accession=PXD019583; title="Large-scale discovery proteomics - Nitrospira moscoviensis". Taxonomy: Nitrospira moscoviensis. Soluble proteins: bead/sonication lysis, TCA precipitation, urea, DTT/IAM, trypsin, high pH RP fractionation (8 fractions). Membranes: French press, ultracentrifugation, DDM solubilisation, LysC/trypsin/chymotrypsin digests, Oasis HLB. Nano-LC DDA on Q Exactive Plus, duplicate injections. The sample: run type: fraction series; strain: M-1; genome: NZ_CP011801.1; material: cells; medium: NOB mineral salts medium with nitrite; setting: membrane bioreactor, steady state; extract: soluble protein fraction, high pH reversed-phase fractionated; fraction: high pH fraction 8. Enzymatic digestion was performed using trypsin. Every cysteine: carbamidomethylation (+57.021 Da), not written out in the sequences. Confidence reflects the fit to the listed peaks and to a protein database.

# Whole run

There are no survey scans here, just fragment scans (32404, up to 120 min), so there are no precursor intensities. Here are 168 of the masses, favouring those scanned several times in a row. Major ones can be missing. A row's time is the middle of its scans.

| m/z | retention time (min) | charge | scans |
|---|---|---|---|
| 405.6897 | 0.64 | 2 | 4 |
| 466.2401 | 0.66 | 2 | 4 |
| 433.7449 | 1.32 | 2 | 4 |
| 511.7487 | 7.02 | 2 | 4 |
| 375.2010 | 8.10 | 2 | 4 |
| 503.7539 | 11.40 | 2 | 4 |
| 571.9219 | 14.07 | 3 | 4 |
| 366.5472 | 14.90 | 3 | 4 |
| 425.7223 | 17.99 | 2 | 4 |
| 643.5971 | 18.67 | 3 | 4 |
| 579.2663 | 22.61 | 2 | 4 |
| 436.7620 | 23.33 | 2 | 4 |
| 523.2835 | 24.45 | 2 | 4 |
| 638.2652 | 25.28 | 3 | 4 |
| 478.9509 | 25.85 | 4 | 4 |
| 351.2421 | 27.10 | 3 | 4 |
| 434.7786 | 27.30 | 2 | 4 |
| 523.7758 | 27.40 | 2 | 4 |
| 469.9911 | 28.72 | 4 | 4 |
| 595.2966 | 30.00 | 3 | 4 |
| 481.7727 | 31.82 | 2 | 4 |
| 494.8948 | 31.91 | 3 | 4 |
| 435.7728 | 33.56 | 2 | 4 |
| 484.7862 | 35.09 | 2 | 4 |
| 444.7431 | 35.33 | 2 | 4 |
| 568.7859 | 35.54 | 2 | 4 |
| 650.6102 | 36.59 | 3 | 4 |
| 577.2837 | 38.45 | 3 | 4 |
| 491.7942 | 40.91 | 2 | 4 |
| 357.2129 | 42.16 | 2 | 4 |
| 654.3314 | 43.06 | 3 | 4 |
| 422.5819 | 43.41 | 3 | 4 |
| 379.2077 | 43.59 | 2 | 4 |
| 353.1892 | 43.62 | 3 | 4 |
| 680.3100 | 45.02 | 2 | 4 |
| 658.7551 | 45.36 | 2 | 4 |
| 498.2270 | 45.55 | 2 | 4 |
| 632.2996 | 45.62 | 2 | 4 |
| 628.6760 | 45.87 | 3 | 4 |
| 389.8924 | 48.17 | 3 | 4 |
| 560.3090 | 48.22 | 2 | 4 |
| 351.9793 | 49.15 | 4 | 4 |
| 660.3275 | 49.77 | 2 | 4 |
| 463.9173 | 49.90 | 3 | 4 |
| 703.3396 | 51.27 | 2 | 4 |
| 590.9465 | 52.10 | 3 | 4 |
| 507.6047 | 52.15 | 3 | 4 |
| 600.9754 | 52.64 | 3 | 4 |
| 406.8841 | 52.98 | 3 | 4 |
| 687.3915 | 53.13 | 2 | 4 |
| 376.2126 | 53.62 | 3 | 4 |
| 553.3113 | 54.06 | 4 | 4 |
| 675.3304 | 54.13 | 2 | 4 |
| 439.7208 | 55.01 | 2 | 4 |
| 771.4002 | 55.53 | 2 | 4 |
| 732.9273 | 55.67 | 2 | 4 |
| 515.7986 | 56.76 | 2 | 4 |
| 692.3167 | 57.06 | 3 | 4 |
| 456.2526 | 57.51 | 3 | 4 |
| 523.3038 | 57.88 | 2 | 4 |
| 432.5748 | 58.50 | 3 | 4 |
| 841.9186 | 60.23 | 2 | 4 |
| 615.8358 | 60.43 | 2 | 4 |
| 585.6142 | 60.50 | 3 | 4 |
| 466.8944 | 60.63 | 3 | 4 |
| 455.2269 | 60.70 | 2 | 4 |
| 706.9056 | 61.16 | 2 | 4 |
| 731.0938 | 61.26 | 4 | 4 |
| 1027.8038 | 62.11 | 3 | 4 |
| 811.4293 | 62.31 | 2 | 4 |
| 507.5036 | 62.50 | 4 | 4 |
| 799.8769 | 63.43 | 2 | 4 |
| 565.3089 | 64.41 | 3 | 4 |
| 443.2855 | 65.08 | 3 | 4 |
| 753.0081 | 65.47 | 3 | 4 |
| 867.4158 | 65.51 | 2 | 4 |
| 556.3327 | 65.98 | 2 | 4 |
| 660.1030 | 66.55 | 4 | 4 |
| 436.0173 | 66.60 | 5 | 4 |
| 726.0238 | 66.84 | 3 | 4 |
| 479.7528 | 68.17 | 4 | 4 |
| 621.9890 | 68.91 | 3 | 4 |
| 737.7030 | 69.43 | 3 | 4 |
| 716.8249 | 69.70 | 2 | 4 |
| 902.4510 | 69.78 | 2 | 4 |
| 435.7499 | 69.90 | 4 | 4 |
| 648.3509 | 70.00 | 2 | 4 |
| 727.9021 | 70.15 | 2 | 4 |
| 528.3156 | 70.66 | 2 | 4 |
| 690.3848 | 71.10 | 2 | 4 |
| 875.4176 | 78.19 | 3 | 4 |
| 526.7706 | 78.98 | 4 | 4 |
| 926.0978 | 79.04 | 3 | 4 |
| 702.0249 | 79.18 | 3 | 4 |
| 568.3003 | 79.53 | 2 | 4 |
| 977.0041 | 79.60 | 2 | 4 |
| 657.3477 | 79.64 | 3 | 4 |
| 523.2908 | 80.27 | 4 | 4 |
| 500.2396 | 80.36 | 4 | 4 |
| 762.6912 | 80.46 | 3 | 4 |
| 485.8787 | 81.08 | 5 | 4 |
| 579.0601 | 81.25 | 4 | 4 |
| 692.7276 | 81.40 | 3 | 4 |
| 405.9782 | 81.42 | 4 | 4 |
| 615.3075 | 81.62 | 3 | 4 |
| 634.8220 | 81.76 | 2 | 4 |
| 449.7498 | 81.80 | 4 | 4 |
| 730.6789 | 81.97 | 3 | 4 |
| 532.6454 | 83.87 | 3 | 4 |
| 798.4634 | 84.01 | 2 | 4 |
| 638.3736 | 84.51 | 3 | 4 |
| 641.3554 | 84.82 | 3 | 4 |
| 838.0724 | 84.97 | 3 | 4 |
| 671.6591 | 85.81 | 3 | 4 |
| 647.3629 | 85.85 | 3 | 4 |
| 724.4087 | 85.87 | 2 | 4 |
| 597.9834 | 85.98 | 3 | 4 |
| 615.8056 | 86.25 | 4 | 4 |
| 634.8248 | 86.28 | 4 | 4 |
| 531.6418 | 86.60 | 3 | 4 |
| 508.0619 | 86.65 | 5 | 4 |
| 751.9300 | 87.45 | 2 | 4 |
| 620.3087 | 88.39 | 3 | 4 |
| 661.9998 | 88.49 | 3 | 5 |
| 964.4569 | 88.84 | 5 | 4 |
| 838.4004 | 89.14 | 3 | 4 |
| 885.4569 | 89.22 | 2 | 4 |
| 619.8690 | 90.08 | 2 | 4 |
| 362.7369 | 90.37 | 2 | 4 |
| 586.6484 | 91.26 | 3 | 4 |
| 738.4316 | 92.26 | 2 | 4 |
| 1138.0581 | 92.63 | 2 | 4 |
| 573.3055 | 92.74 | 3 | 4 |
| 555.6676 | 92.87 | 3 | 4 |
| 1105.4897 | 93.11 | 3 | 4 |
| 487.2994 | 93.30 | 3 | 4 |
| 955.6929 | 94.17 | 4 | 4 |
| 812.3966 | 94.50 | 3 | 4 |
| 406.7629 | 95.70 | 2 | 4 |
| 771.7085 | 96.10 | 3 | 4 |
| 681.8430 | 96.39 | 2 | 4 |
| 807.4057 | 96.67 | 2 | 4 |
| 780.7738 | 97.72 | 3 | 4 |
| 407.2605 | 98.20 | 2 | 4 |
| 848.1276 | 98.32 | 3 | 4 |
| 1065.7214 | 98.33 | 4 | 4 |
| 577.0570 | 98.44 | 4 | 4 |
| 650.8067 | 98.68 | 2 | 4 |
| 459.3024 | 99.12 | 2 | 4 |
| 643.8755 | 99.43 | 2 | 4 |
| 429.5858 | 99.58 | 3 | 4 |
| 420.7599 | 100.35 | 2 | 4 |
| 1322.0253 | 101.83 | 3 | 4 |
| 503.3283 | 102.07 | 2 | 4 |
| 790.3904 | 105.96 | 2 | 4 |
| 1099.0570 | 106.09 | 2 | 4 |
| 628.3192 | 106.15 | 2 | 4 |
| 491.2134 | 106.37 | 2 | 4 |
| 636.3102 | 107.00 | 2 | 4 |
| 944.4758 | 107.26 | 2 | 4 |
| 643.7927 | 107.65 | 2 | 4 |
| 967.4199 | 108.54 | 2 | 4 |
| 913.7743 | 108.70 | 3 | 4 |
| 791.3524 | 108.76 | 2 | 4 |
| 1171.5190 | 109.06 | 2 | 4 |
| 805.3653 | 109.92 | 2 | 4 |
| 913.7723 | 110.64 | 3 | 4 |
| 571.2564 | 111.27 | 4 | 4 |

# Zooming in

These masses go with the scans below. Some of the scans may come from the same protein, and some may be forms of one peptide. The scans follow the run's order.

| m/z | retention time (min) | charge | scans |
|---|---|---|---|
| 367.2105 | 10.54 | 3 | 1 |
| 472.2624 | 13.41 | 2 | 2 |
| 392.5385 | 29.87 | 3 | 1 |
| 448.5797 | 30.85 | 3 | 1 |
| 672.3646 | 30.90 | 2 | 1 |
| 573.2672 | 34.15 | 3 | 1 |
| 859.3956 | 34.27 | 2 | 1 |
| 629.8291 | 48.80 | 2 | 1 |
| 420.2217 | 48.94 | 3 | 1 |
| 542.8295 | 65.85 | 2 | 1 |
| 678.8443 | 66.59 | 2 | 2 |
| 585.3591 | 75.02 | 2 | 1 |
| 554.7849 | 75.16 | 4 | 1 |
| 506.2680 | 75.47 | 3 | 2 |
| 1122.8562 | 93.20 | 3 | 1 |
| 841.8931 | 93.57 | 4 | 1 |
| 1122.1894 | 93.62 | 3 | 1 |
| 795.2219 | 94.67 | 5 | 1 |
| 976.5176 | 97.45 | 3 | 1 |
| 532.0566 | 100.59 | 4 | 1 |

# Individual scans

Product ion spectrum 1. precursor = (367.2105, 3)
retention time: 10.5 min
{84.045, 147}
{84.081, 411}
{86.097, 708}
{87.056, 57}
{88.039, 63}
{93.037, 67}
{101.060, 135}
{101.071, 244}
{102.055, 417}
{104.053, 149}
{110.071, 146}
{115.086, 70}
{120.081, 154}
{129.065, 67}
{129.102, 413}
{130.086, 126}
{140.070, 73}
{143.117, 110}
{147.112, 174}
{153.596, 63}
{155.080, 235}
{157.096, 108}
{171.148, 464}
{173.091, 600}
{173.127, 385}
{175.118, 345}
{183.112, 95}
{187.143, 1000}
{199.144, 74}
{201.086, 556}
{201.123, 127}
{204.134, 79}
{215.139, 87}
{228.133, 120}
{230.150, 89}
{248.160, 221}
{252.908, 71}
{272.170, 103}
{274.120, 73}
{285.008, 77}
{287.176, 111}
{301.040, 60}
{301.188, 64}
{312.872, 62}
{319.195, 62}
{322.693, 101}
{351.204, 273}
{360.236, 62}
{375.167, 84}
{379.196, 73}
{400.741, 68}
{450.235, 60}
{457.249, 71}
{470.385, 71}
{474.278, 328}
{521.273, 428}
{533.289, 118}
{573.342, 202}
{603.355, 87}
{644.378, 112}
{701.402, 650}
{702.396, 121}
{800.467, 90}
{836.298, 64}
Fragment matches:
* 175.118 = y1 +R
* 360.236 = y3 +GK
* 474.278 = y4 +N
* 573.342 = y5 +V
* 287.176 = y5 2+
* 644.378 = y6 +A
* 322.693 = y6 2+
* 701.402 = y7 +G
* 351.204 = y7 2+
* 800.467 = y8 +V
* 400.741 = y8 2+
* 201.086 = b2 +AE
* 457.249 = y4-NH3
* 173.091 = a2
* 228.133 = VGA internal
* 84.045 = Imm-E-H2O
* 84.081 = Imm-K-NH3
* 87.056 = Imm-N
* 102.055 = Imm-E
Candidates, best first:
  AEVVGAVNGKR	near certain, 99%
From: Ribosome hibernation promoting factor (NITMOv2_1239, A0A0K2GAN6)

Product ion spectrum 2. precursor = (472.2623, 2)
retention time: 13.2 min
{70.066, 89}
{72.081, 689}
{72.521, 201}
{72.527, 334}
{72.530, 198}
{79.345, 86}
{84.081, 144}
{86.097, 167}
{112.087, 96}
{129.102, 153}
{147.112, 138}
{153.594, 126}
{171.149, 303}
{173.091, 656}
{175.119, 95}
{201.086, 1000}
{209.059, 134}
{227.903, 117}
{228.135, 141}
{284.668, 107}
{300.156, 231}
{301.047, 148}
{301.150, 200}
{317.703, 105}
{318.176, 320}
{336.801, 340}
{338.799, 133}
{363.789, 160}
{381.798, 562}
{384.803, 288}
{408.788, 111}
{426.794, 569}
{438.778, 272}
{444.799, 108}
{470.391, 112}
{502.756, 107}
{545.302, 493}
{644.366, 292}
Compared with scan 1, the neutral mass is about 156.10 Da lighter. Recurring here: scan 1's b2. Moved by the same mass: that scan's y4 to 318.176 (y3 here), y7 to 545.302 (y6 here), y8 to 644.366 (y7 here).
Fragment matches:
* 147.112 = y1 +K
* 318.176 = y3 +NG
* 545.302 = y6 +GAV
* 644.366 = y7 +V
* 201.086 = b2 +AE
* 300.156 = b3 +V
* 129.102 = y1-H2O
* 301.150 = y3-NH3
* 173.091 = a2
* 228.135 = VGA internal
* 72.081 = Imm-V
* 84.081 = Imm-K-NH3
Candidates, best first:
  AEVVGAVNGK	near certain, 99%
From: Ribosome hibernation promoting factor (NITMOv2_1239, A0A0K2GAN6)

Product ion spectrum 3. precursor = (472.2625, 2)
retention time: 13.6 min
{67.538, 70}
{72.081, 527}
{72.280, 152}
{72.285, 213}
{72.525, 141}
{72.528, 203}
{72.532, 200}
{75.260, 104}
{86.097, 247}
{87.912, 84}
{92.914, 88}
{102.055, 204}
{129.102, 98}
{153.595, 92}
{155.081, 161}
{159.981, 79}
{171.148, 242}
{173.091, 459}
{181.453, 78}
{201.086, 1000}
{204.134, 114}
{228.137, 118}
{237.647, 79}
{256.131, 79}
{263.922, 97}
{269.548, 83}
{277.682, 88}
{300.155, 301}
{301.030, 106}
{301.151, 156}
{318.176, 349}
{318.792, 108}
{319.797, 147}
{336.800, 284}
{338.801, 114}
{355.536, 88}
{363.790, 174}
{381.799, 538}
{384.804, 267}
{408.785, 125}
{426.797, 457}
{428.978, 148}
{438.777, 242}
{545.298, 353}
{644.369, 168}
Same precursor as scan 2 and at about the same time. Recurring here: scan 2's b2, b3, y3, y6 and y7.
Fragment matches:
* 204.134 = y2 +GK
* 318.176 = y3 +N
* 545.298 = y6 +GAV
* 644.369 = y7 +V
* 201.086 = b2 +AE
* 300.155 = b3 +V
* 129.102 = y1-H2O
* 301.151 = y3-NH3
* 173.091 = a2
* 72.081 = Imm-V
* 102.055 = Imm-E
Candidates, best first:
  AEVVGAVNGK	near certain, 99%
From: Ribosome hibernation promoting factor (NITMOv2_1239, A0A0K2GAN6)

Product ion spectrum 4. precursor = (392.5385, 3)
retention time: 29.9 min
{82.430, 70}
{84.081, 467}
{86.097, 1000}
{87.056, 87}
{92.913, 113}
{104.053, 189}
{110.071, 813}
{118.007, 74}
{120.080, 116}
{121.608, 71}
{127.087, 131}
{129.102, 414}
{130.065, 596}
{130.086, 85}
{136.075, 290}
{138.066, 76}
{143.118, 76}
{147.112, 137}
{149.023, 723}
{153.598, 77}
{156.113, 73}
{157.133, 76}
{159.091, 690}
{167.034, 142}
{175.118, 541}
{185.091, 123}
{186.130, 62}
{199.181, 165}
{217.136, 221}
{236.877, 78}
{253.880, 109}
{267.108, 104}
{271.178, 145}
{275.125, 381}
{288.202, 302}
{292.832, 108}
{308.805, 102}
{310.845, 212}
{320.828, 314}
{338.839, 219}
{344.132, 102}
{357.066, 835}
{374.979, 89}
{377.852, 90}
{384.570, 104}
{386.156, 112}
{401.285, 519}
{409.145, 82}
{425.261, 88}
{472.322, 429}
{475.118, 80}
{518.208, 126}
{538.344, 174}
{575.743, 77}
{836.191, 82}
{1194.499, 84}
Fragment matches:
* 175.118 = y1 +R
* 288.202 = y2 +I
* 401.285 = y3 +L
* 472.322 = y4 +A
* 275.125 = b2 +HH
* 138.066 = b2 2+
* 518.208 = b4 +EN
* 271.178 = y2-NH3
* 386.156 = b3-H2O
* 344.132 = b5-NH3 2+
* 267.108 = HE internal
* 86.097 = Imm-L/I
* 87.056 = Imm-N
* 110.071 = Imm-H
* 159.091 = Imm-W
Candidates, best first:
  HHENWALIR	near certain, 99%
From: HipA-like C-terminal domain-containing protein (NITMOv2_1462, A0A0K2GAI4)

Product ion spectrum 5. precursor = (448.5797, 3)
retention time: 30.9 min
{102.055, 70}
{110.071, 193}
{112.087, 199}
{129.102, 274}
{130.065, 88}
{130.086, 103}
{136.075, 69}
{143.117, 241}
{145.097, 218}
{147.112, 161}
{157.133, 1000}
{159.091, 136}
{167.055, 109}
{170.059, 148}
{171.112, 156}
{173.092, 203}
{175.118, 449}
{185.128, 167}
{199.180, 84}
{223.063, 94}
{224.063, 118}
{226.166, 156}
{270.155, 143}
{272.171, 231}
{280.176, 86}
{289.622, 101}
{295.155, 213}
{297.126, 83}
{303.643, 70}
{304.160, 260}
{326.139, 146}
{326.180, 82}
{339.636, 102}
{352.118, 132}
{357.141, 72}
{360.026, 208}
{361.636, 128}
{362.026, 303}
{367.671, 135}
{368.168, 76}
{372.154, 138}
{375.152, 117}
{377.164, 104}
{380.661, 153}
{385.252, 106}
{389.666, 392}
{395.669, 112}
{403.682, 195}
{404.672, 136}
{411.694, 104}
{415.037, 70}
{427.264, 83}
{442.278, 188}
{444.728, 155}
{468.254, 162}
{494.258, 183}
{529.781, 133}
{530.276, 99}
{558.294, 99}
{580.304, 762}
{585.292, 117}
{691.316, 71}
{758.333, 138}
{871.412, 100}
Fragment matches:
* 175.118 = y1 +R
* 304.160 = y2 +E
* 295.155 = y4 2+ +RE
* 444.728 = y7 2+ +IAD
* 494.258 = y8 2+ +V
* 529.781 = y9 2+ +A
* 580.304 = y10 2+ +T
* 185.128 = b2 +AI
* 758.333 = y6-NH3
* 157.133 = a2
* 102.055 = Imm-E
* 112.087 = Imm-R-NH3
Candidates, best first:
  AITAVIADREER	near certain, 99%
From: HipA-like C-terminal domain-containing protein (NITMOv2_1462, A0A0K2GAI4)

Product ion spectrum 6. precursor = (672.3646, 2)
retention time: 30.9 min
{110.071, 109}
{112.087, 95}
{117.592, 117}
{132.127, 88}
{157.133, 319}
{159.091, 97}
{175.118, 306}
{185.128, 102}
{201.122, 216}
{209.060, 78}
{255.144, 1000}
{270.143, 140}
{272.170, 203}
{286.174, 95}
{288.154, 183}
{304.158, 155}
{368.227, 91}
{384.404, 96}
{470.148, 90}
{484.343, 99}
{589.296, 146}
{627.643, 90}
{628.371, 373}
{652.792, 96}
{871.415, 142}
The same neutral mass as scan 5, at another charge and at about the same time. The peaks in common include scan 5's b2, y1 and y2.
Fragment matches:
* 175.118 = y1 +R
* 304.158 = y2 +E
* 589.296 = y4 +RE
* 185.128 = b2 +AI
* 286.174 = b3 +T
* 871.415 = y7-NH3
* 157.133 = a2
* 112.087 = Imm-R-NH3
Candidates, best first:
  AITAVIADREER	very likely, 90%
From: HipA-like C-terminal domain-containing protein (NITMOv2_1462, A0A0K2GAI4)

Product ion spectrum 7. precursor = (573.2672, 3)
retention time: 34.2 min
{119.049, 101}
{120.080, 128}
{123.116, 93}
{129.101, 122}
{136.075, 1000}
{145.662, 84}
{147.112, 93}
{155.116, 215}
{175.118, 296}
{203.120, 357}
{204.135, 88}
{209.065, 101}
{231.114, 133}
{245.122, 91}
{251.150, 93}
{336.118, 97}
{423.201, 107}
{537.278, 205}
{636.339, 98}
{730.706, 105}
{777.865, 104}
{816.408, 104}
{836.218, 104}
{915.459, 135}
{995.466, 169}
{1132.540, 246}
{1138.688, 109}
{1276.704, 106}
Fragment matches:
* 175.118 = y1 +R
* 537.278 = y4 +QFS
* 636.339 = y5 +V
* 995.466 = y8 +ETE
* 1132.540 = y9 +H
* 777.865 = y13 2+
* 336.118 = b3 +YGD
* 245.122 = y2-NH3
* 251.150 = IH internal
* 120.080 = Imm-F
* 136.075 = Imm-Y
Candidates, best first:
  YGDIHHETEVQFSR	near certain, 99%
From: Glycine--tRNA ligase alpha subunit (glyQ, A0A0K2GF60)

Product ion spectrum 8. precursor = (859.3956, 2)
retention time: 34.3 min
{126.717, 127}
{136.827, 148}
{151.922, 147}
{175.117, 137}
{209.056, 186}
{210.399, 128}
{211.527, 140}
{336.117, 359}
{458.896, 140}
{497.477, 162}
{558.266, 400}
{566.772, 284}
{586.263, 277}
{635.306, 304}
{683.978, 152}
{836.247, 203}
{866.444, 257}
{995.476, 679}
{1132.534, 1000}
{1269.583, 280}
Same neutral mass as scan 7, in a different charge state and at about the same time. Recurring here: scan 7's b3, y1, y8 and y9.
Fragment matches:
* 175.117 = y1 +R
* 866.444 = y7
* 995.476 = y8 +E
* 1132.534 = y9 +H
* 566.772 = y9 2+
* 1269.583 = y10 +H
* 635.306 = y10 2+
* 336.117 = b3 +YGD
* 586.263 = b5 +IH
* 558.266 = y9-NH3 2+
Candidates, best first:
  YGDIHHETEVQFSR	very likely, 90%
From: Glycine--tRNA ligase alpha subunit (glyQ, A0A0K2GF60)

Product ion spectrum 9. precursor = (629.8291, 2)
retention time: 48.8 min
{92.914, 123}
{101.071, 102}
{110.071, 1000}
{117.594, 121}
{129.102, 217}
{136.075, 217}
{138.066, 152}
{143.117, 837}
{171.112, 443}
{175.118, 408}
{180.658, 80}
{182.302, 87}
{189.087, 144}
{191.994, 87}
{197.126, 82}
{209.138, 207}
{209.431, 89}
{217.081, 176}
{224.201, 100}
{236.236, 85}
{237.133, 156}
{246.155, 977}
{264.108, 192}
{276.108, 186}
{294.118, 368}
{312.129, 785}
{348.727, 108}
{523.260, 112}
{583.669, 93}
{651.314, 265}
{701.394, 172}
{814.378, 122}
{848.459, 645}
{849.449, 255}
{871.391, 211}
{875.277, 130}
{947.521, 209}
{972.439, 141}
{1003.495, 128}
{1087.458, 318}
Fragment matches:
* 175.118 = y1 +R
* 246.155 = y2 +A
* 701.394 = y6
* 848.459 = y7 +F
* 947.521 = y8 +V
* 312.129 = b3 +SSH
* 294.118 = b3-H2O
* 209.138 = HV-CO internal
* 237.133 = HV internal
* 110.071 = Imm-H
Candidates, best first:
  SSHVFNLLDAR	near certain, 99%
From: Glycine--tRNA ligase alpha subunit (glyQ, A0A0K2GF60)

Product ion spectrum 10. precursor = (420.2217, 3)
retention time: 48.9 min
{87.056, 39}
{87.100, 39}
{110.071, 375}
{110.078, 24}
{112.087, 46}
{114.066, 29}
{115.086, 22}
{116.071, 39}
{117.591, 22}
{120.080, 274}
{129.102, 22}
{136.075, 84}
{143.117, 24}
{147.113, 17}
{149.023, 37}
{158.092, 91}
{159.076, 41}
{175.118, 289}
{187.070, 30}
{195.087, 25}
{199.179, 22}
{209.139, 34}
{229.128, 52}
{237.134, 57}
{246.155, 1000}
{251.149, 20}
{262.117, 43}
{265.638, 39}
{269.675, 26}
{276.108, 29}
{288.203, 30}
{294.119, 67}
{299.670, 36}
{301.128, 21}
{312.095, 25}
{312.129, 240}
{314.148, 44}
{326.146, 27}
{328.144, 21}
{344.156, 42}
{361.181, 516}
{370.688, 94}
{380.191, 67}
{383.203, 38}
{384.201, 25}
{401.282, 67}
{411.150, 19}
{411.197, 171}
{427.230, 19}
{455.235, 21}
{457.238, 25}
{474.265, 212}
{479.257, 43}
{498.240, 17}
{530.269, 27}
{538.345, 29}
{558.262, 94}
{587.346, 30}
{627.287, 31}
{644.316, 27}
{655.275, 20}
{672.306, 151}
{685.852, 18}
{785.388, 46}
Same neutral mass as scan 9, in a different charge state and at about the same time. Recurring here: scan 9's b3, y1 and y2.
Fragment matches:
* 175.118 = y1 +R
* 246.155 = y2 +A
* 361.181 = y3 +D
* 474.265 = y4 +L
* 587.346 = y5 +L
* 312.129 = b3 +SSH
* 411.197 = b4 +V
* 558.262 = b5 +F
* 672.306 = b6 +N
* 785.388 = b7 +L
* 158.092 = y1-NH3
* 229.128 = y2-NH3
* 344.156 = y3-NH3
* 457.238 = y4-NH3
* 294.119 = b3-H2O
* 655.275 = b6-NH3
* 328.144 = b6-NH3 2+
* 383.203 = a4
* 530.269 = a5
* 644.316 = a6
* 159.076 = DA-CO internal
* 187.070 = DA internal
* 209.139 = HV-CO internal
* 237.134 = HV internal
* 262.117 = FN internal
* 384.201 = HVF internal
* 498.240 = HVFN internal
* 87.056 = Imm-N
* 110.071 = Imm-H
* 112.087 = Imm-R-NH3
* 120.080 = Imm-F
Candidates, best first:
  SSHVFNLLDAR	near certain, 99%
From: Glycine--tRNA ligase alpha subunit (glyQ, A0A0K2GF60)

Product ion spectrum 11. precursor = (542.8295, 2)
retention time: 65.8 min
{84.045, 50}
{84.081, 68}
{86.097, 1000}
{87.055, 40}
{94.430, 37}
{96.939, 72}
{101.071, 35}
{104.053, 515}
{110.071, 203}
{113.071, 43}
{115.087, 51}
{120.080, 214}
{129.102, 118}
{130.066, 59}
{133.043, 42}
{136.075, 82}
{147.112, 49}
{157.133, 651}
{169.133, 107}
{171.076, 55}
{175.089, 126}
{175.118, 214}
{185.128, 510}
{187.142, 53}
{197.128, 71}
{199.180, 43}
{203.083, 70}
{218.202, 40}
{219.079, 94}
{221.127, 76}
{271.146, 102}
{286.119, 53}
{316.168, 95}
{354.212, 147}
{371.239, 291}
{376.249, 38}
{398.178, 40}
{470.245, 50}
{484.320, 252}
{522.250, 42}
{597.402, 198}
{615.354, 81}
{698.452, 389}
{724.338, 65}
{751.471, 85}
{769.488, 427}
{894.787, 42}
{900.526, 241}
Fragment matches:
* 175.118 = y1 +R
* 371.239 = y3 +PV
* 484.320 = y4 +L
* 597.402 = y5 +L
* 698.452 = y6 +T
* 769.488 = y7 +A
* 900.526 = y8 +M
* 185.128 = b2 +AL
* 316.168 = b3 +M
* 354.212 = y3-NH3
* 751.471 = y7-H2O
* 470.245 = b5-H2O
* 157.133 = a2
* 169.133 = PV-CO internal
* 175.089 = MA-CO internal
* 197.128 = PV internal
* 203.083 = MA internal
* 86.097 = Imm-L/I
* 104.053 = Imm-M
Candidates, best first:
  ALMATLLPVR	near certain, 99%
From: Oxidoreductase, Glucose/ribitol dehydrogenase family (NITMOv2_2534, A0A0K2GED2)

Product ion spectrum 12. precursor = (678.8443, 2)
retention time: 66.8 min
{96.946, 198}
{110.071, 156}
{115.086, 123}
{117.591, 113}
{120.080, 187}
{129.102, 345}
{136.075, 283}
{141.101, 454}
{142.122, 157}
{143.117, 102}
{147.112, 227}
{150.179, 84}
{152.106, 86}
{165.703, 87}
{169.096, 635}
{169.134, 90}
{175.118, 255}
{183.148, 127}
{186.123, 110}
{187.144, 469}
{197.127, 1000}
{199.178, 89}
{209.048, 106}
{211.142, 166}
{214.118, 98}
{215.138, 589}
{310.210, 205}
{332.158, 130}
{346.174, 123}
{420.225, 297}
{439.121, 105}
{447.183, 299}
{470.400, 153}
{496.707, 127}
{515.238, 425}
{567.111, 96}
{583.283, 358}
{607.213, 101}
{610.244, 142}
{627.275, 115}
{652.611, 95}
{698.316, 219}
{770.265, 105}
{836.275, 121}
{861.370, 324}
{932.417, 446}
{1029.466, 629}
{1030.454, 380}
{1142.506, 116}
Fragment matches:
* 147.112 = y1 +K
* 420.225 = y3 +CI
* 583.283 = y4 +Y
* 698.316 = y5 +D
* 861.370 = y6 +Y
* 932.417 = y7 +A
* 1029.466 = y8 +P
* 515.238 = y8 2+
* 215.138 = b2 +LT
* 129.102 = y1-H2O
* 197.127 = b2-H2O
* 310.210 = b3-H2O
* 187.144 = a2
* 141.101 = PA-CO internal
* 169.096 = PA internal
* 183.148 = LP-CO internal
* 211.142 = LP internal
* 332.158 = PAY internal
* 447.183 = PAYD internal
* 610.244 = PAYDY internal
* 136.075 = Imm-Y
Candidates, best first:
  LTLPAYDYCIK	near certain, 99%
From: Glycine--tRNA ligase alpha subunit (glyQ, A0A0K2GF60)

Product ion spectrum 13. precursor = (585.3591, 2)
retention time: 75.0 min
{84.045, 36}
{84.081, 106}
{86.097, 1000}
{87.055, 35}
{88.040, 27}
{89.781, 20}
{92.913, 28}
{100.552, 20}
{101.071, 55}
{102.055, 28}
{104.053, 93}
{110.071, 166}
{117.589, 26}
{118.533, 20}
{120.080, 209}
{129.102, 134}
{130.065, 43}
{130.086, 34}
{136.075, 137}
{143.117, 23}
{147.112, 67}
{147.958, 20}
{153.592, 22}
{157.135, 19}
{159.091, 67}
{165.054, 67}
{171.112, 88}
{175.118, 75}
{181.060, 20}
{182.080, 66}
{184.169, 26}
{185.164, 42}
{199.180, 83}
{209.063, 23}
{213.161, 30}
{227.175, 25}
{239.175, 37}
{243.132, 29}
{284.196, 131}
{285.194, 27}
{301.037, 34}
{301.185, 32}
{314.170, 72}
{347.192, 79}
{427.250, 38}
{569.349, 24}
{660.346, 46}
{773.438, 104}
Fragment matches:
* 147.112 = y1 +K
* 347.192 = y3 +AE
* 773.438 = y7
* 171.112 = b2 +IG
* 284.196 = b3 +L
* 129.102 = y1-H2O
* 130.086 = y1-NH3
* 143.117 = a2
* 199.180 = LI-CO internal
* 227.175 = LI internal
* 243.132 = LE internal
* 314.170 = LEA internal
* 84.045 = Imm-E-H2O
* 84.081 = Imm-K-NH3
* 86.097 = Imm-L/I
* 102.055 = Imm-E
Candidates, best first:
  IGLILEAIAEK	near certain, 99%
From: Trigger factor (tig, A0A0K2G6S9)

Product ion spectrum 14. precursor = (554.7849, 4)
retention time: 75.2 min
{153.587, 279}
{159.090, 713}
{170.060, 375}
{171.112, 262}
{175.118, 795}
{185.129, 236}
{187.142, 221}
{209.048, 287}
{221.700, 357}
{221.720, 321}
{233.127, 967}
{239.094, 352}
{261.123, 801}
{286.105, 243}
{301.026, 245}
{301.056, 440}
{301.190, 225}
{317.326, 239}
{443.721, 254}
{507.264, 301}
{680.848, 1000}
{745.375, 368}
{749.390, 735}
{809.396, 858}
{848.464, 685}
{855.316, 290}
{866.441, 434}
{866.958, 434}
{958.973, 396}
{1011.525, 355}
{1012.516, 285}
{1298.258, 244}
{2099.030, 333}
Fragment matches:
* 175.118 = y1 +R
* 680.848 = y10 2+
* 745.375 = y11 2+ +E
* 809.396 = y12 2+ +Q
* 958.973 = y14 2+ +WL
* 171.112 = b2 +LG
* 159.090 = Imm-W
Candidates, best first:
  LGQWLQEPHRFEWYAVR with an M+1 precursor	very likely, 90%
From: HipA-like C-terminal domain-containing protein (NITMOv2_1462, A0A0K2GAI4)

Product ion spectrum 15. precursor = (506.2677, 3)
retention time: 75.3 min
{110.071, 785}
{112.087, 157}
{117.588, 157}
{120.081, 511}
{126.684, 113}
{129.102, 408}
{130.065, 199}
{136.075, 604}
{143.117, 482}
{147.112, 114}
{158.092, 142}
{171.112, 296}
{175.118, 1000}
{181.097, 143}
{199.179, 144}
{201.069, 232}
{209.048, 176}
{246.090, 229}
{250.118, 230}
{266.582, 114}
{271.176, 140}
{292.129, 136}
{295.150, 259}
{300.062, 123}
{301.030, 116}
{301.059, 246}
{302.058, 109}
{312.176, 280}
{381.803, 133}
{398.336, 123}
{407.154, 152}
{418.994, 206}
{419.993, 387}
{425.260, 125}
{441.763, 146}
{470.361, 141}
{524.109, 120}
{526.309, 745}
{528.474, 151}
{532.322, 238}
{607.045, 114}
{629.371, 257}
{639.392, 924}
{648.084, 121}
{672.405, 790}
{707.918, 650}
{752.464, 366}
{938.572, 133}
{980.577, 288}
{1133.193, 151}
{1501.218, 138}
Fragment matches:
* 175.118 = y1 +R
* 312.176 = y2 +H
* 425.260 = y3 +L
* 526.309 = y4 +T
* 639.392 = y5 +L
* 752.464 = y6 +I
* 980.577 = y8 +DL
* 246.090 = b2 +MN
* 158.092 = y1-NH3
* 295.150 = y2-NH3
* 292.129 = YQ internal
* 407.154 = YQD internal
* 110.071 = Imm-H
* 112.087 = Imm-R-NH3
* 136.075 = Imm-Y
Candidates, best first:
  MNYQDLILTLHR	near certain, 99%
From: Glycine--tRNA ligase alpha subunit (glyQ, A0A0K2GF60)

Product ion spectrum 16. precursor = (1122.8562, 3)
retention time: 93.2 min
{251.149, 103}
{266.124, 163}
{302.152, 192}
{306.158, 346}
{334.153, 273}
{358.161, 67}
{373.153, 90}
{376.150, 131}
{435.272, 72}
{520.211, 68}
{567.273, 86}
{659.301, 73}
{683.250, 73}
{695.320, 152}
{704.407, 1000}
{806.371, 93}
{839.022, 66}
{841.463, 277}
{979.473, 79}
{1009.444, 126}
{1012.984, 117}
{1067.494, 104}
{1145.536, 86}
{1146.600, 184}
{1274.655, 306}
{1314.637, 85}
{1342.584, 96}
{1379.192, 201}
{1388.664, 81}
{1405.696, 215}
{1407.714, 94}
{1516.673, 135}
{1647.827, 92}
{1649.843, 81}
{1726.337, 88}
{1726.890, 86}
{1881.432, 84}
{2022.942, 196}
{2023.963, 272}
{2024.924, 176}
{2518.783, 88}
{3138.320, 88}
Fragment matches:
* 435.272 = y3 +FLR
* 704.407 = y6 +PAT
* 841.463 = y7 +H
* 1146.600 = y10 +GTF
* 1274.655 = y12 +GA
* 1405.696 = y13 +M
* 1647.827 = y15 +LE
* 2022.942 = y18 +PYD
* 334.153 = b2 +FW
* 520.211 = b4 +AD
* 1342.584 = b11
* 1388.664 = y13-NH3
* 1067.494 = y19-NH3 2+
* 306.158 = a2
* 251.149 = IH internal
* 266.124 = HQ internal
* 358.161 = DLE internal
* 376.150 = PYD internal
Candidates, best first:
  FWADQGCVIHQPYDLEMGAGTFHPATFLR with an M+2 precursor	very likely, 90%
From: Glycine--tRNA ligase alpha subunit (glyQ, A0A0K2GF60)

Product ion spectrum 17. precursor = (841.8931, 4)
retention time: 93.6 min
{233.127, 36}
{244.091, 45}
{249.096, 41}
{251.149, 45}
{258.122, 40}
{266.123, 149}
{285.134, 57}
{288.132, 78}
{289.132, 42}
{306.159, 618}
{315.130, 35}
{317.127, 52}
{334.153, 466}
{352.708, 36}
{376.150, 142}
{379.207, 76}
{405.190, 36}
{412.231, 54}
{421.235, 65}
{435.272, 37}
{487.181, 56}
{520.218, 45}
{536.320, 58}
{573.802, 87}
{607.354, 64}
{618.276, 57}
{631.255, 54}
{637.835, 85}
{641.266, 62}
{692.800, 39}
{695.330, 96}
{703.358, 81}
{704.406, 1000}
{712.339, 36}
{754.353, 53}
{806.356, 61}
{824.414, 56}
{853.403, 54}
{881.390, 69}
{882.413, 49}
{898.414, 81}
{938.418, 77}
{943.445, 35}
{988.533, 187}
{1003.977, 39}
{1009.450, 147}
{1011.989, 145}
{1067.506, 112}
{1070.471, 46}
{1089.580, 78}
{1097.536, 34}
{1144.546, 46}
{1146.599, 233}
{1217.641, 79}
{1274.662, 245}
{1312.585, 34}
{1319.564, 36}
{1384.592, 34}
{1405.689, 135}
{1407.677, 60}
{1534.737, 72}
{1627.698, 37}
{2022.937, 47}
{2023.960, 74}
Fragment matches:
* 435.272 = y3 +FLR
* 536.320 = y4 +T
* 607.354 = y5 +A
* 704.406 = y6 +P
* 352.708 = y6 2+
* 421.235 = y7 2+ +H
* 988.533 = y8 +F
* 1089.580 = y9 +T
* 1146.599 = y10 +G
* 573.802 = y10 2+
* 1217.641 = y11 +A
* 1274.662 = y12 +G
* 637.835 = y12 2+
* 1405.689 = y13 +M
* 703.358 = y13 2+
* 1534.737 = y14 +E
* 824.414 = y15 2+ +L
* 1011.989 = y18 2+ +PYD
* 1144.546 = y20 2+ +HQ
* 334.153 = b2 +FW
* 405.190 = b3 +A
* 520.218 = b4 +D
* 412.231 = y7-H2O 2+
* 1067.506 = y19-NH3 2+
* 631.255 = b5-NH3
* 306.159 = a2
* 244.091 = DQ internal
* 251.149 = IH internal
* 258.122 = WA internal
* 266.123 = HQ internal
* 285.134 = FH internal
* 315.130 = ADQ internal
* 317.127 = GCV internal
* 376.150 = PYD internal
* 379.207 = IHQ internal
* 618.276 = PYDLE internal
Candidates, best first:
  FWADQGCVIHQPYDLEMGAGTFHPATFLR	near certain, 99%
From: Glycine--tRNA ligase alpha subunit (glyQ, A0A0K2GF60)

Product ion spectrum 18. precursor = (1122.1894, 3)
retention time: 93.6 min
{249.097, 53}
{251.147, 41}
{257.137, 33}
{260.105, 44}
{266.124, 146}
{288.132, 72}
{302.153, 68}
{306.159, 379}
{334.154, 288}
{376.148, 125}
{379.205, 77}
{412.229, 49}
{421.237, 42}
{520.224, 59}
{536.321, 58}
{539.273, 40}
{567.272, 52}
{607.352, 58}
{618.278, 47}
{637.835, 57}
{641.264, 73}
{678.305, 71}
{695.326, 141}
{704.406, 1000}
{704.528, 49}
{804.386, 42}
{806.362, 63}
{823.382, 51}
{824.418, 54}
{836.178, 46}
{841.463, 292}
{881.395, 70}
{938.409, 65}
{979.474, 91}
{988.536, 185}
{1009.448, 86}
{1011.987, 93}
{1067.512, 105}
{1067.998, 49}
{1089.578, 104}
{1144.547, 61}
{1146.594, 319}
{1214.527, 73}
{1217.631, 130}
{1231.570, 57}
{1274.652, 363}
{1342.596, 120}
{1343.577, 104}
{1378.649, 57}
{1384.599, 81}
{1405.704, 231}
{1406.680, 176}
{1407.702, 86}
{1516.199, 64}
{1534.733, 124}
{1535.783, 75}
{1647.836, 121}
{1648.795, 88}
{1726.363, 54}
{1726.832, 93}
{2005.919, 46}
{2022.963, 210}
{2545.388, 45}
Same neutral mass as scan 17, in a different charge state and at about the same time. Shared peaks include that scan's y11, y12, y12 2+, y13, y14, y15 2+, y18 2+ and y20 2+.
Fragment matches:
* 536.321 = y4
* 607.352 = y5 +A
* 704.406 = y6 +P
* 841.463 = y7 +H
* 421.237 = y7 2+
* 988.536 = y8 +F
* 1089.578 = y9 +T
* 1146.594 = y10 +G
* 1217.631 = y11 +A
* 1274.652 = y12 +G
* 637.835 = y12 2+
* 1405.704 = y13 +M
* 1534.733 = y14 +E
* 1647.836 = y15 +L
* 824.418 = y15 2+
* 2022.963 = y18 +PYD
* 1011.987 = y18 2+
* 1144.547 = y20 2+ +HQ
* 1516.199 = y27 2+
* 334.154 = b2 +FW
* 520.224 = b4 +AD
* 1214.527 = b10
* 1342.596 = b11 +Q
* 412.229 = y7-H2O 2+
* 2005.919 = y18-NH3
* 1067.512 = y19-NH3 2+
* 306.159 = a2
* 251.147 = IH internal
* 260.105 = CV internal
* 266.124 = HQ internal
* 376.148 = PYD internal
* 379.205 = IHQ internal
* 618.278 = PYDLE internal
Candidates, best first:
  FWADQGCVIHQPYDLEMGAGTFHPATFLR	near certain, 99%
From: Glycine--tRNA ligase alpha subunit (glyQ, A0A0K2GF60)

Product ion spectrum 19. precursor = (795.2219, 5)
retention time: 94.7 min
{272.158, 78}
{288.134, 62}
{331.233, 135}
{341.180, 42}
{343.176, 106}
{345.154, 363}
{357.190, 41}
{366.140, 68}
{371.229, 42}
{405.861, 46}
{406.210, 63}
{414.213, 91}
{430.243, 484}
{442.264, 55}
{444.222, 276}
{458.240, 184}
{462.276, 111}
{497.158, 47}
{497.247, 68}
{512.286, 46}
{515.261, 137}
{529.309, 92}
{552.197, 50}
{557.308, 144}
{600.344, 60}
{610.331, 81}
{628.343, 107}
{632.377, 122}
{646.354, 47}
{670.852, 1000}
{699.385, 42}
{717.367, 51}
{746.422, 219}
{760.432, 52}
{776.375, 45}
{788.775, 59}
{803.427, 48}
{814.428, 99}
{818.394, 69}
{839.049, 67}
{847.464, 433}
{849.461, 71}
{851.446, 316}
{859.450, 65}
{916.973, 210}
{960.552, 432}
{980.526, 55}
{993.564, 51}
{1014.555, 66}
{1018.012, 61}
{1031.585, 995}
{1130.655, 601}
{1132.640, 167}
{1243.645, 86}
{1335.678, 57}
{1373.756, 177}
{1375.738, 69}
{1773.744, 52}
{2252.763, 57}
Fragment matches: nothing assigned
Candidates, best first: unknown
Several fragments fit a peptide of similar m/z: ITGWVALTNGLMLAK/2 at m/z 794.45, with b3 272.158, y3 331.233, b4 458.240, y4 462.276, b5 557.308, b6 628.343, y6 632.377, y7 746.422, y9 960.552, y10 1031.585, y11 1130.655, y13 1373.756

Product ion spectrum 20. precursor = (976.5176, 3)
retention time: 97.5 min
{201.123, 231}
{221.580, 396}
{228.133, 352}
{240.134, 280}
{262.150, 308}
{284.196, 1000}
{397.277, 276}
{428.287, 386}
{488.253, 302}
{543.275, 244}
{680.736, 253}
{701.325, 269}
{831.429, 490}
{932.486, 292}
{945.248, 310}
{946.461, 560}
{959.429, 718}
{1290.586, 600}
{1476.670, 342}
Fragment matches:
* 262.150 = y2 +SR
* 831.429 = y7
* 946.461 = y8 +D
* 1290.586 = y11 +SQE
* 284.196 = b3 +IGL
* 397.277 = b4 +I
* 701.325 = y6-NH3
* 201.123 = LS internal
* 228.133 = LN internal
Candidates, best first:
  IGLILEAIAEKEGLSVSQEDLNNEVSR with an M+1 precursor	very likely, 90%
From: Trigger factor (tig, A0A0K2G6S9)

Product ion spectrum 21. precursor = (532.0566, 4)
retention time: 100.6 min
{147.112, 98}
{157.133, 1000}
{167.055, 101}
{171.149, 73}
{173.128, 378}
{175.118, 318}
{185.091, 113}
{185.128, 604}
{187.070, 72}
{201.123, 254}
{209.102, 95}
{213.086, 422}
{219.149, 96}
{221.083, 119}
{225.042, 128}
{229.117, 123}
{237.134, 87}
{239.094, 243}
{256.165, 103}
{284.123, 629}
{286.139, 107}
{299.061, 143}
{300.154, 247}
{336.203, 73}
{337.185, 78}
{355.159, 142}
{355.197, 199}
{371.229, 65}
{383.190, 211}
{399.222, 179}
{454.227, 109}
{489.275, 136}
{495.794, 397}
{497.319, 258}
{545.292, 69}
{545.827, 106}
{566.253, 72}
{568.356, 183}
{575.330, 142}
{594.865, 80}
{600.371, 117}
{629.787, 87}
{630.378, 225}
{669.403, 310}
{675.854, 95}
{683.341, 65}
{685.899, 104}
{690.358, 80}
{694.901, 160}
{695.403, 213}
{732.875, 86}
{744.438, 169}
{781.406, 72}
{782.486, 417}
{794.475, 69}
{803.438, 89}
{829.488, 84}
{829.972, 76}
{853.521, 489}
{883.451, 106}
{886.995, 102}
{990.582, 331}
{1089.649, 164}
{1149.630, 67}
Fragment matches:
* 147.112 = y1 +K
* 497.319 = y4 +PRP
* 568.356 = y5 +A
* 669.403 = y6 +T
* 782.486 = y7 +L
* 853.521 = y8 +A
* 990.582 = y9 +H
* 495.794 = y9 2+
* 1089.649 = y10 +V
* 594.865 = y11 2+ +V
* 630.378 = y12 2+ +A
* 694.901 = y13 2+ +E
* 744.438 = y14 2+ +V
* 829.488 = y16 2+ +AV
* 886.995 = y17 2+ +D
* 185.128 = b2 +AI
* 256.165 = b3 +A
* 685.899 = y13-H2O 2+
* 157.133 = a2
* 185.091 = PD-CO internal
* 187.070 = DA internal
* 201.123 = VE-CO internal
* 209.102 = HA internal
* 213.086 = PD internal
* 229.117 = VE internal
* 237.134 = VH internal
* 284.123 = APD internal
* 286.139 = DAV internal
* 300.154 = VEA internal
* 336.203 = VVH internal
* 355.159 = APDA internal
* 383.190 = PDAV internal
* 399.222 = AVVE internal
* 695.403 = y13 2+ isotope
Candidates, best first:
  AIAPDAVVEAVVHALTAPRPK	near certain, 99%
From: Oxidoreductase, Glucose/ribitol dehydrogenase family (NITMOv2_2534, A0A0K2GED2)

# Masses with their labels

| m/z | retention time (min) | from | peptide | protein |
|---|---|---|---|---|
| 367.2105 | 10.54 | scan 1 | AEVVGAVNGKR | Ribosome hibernation promoting factor (A0A0K2GAN6) |
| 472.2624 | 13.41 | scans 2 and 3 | AEVVGAVNGK | Ribosome hibernation promoting factor (A0A0K2GAN6) |
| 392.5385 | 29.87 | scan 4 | HHENWALIR | HipA-like C-terminal domain-containing protein (A0A0K2GAI4) |
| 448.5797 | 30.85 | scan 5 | AITAVIADREER | HipA-like C-terminal domain-containing protein (A0A0K2GAI4) |
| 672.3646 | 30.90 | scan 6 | AITAVIADREER | HipA-like C-terminal domain-containing protein (A0A0K2GAI4) |
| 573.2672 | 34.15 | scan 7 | YGDIHHETEVQFSR | glyQ |
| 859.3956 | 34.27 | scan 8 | YGDIHHETEVQFSR | glyQ |
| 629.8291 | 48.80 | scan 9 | SSHVFNLLDAR | glyQ |
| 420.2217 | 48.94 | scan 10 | SSHVFNLLDAR | glyQ |
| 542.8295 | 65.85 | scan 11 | ALMATLLPVR | Oxidoreductase, Glucose/ribitol dehydrogenase family (A0A0K2GED2) |
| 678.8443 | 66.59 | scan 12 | LTLPAYDYCIK | glyQ |
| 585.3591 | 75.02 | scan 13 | IGLILEAIAEK | tig |
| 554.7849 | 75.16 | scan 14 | LGQWLQEPHRFEWYAVR with an M+1 precursor | HipA-like C-terminal domain-containing protein (A0A0K2GAI4) |
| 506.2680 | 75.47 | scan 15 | MNYQDLILTLHR | glyQ |
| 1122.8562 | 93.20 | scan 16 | FWADQGCVIHQPYDLEMGAGTFHPATFLR with an M+2 precursor | glyQ |
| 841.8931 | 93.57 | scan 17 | FWADQGCVIHQPYDLEMGAGTFHPATFLR | glyQ |
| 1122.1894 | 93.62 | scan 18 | FWADQGCVIHQPYDLEMGAGTFHPATFLR | glyQ |
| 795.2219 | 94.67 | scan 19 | unknown | - |
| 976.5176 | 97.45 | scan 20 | IGLILEAIAEKEGLSVSQEDLNNEVSR with an M+1 precursor | tig |
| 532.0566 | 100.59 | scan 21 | AIAPDAVVEAVVHALTAPRPK | Oxidoreductase, Glucose/ribitol dehydrogenase family (A0A0K2GED2) |

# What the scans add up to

- Scans 1, 2 and 3: 2 peptides of Ribosome hibernation promoting factor (NITMOv2_1239, A0A0K2GAN6). These scans cover residues 50-60 of its 186 residues.
- Scans 4, 5, 6 and 14: 3 peptides of HipA-like C-terminal domain-containing protein (NITMOv2_1462, A0A0K2GAI4). These scans cover residues 135-146, 169-177 and 208-224 of its 307 residues.
- Scans 7, 8, 9, 10, 12, 15, 16, 17 and 18: 5 peptides of Glycine--tRNA ligase alpha subunit (glyQ, A0A0K2GF60). These scans cover residues 1-41, 185-198 and 231-252 of its 307 residues.
- Scans 11 and 21: 2 peptides of Oxidoreductase, Glucose/ribitol dehydrogenase family (NITMOv2_2534, A0A0K2GED2). These scans cover residues 231-251 and 264-273 of its 287 residues.
- Scans 13 and 20: 2 peptides of Trigger factor (tig, A0A0K2G6S9). These scans cover residues 366-392 of its 440 residues.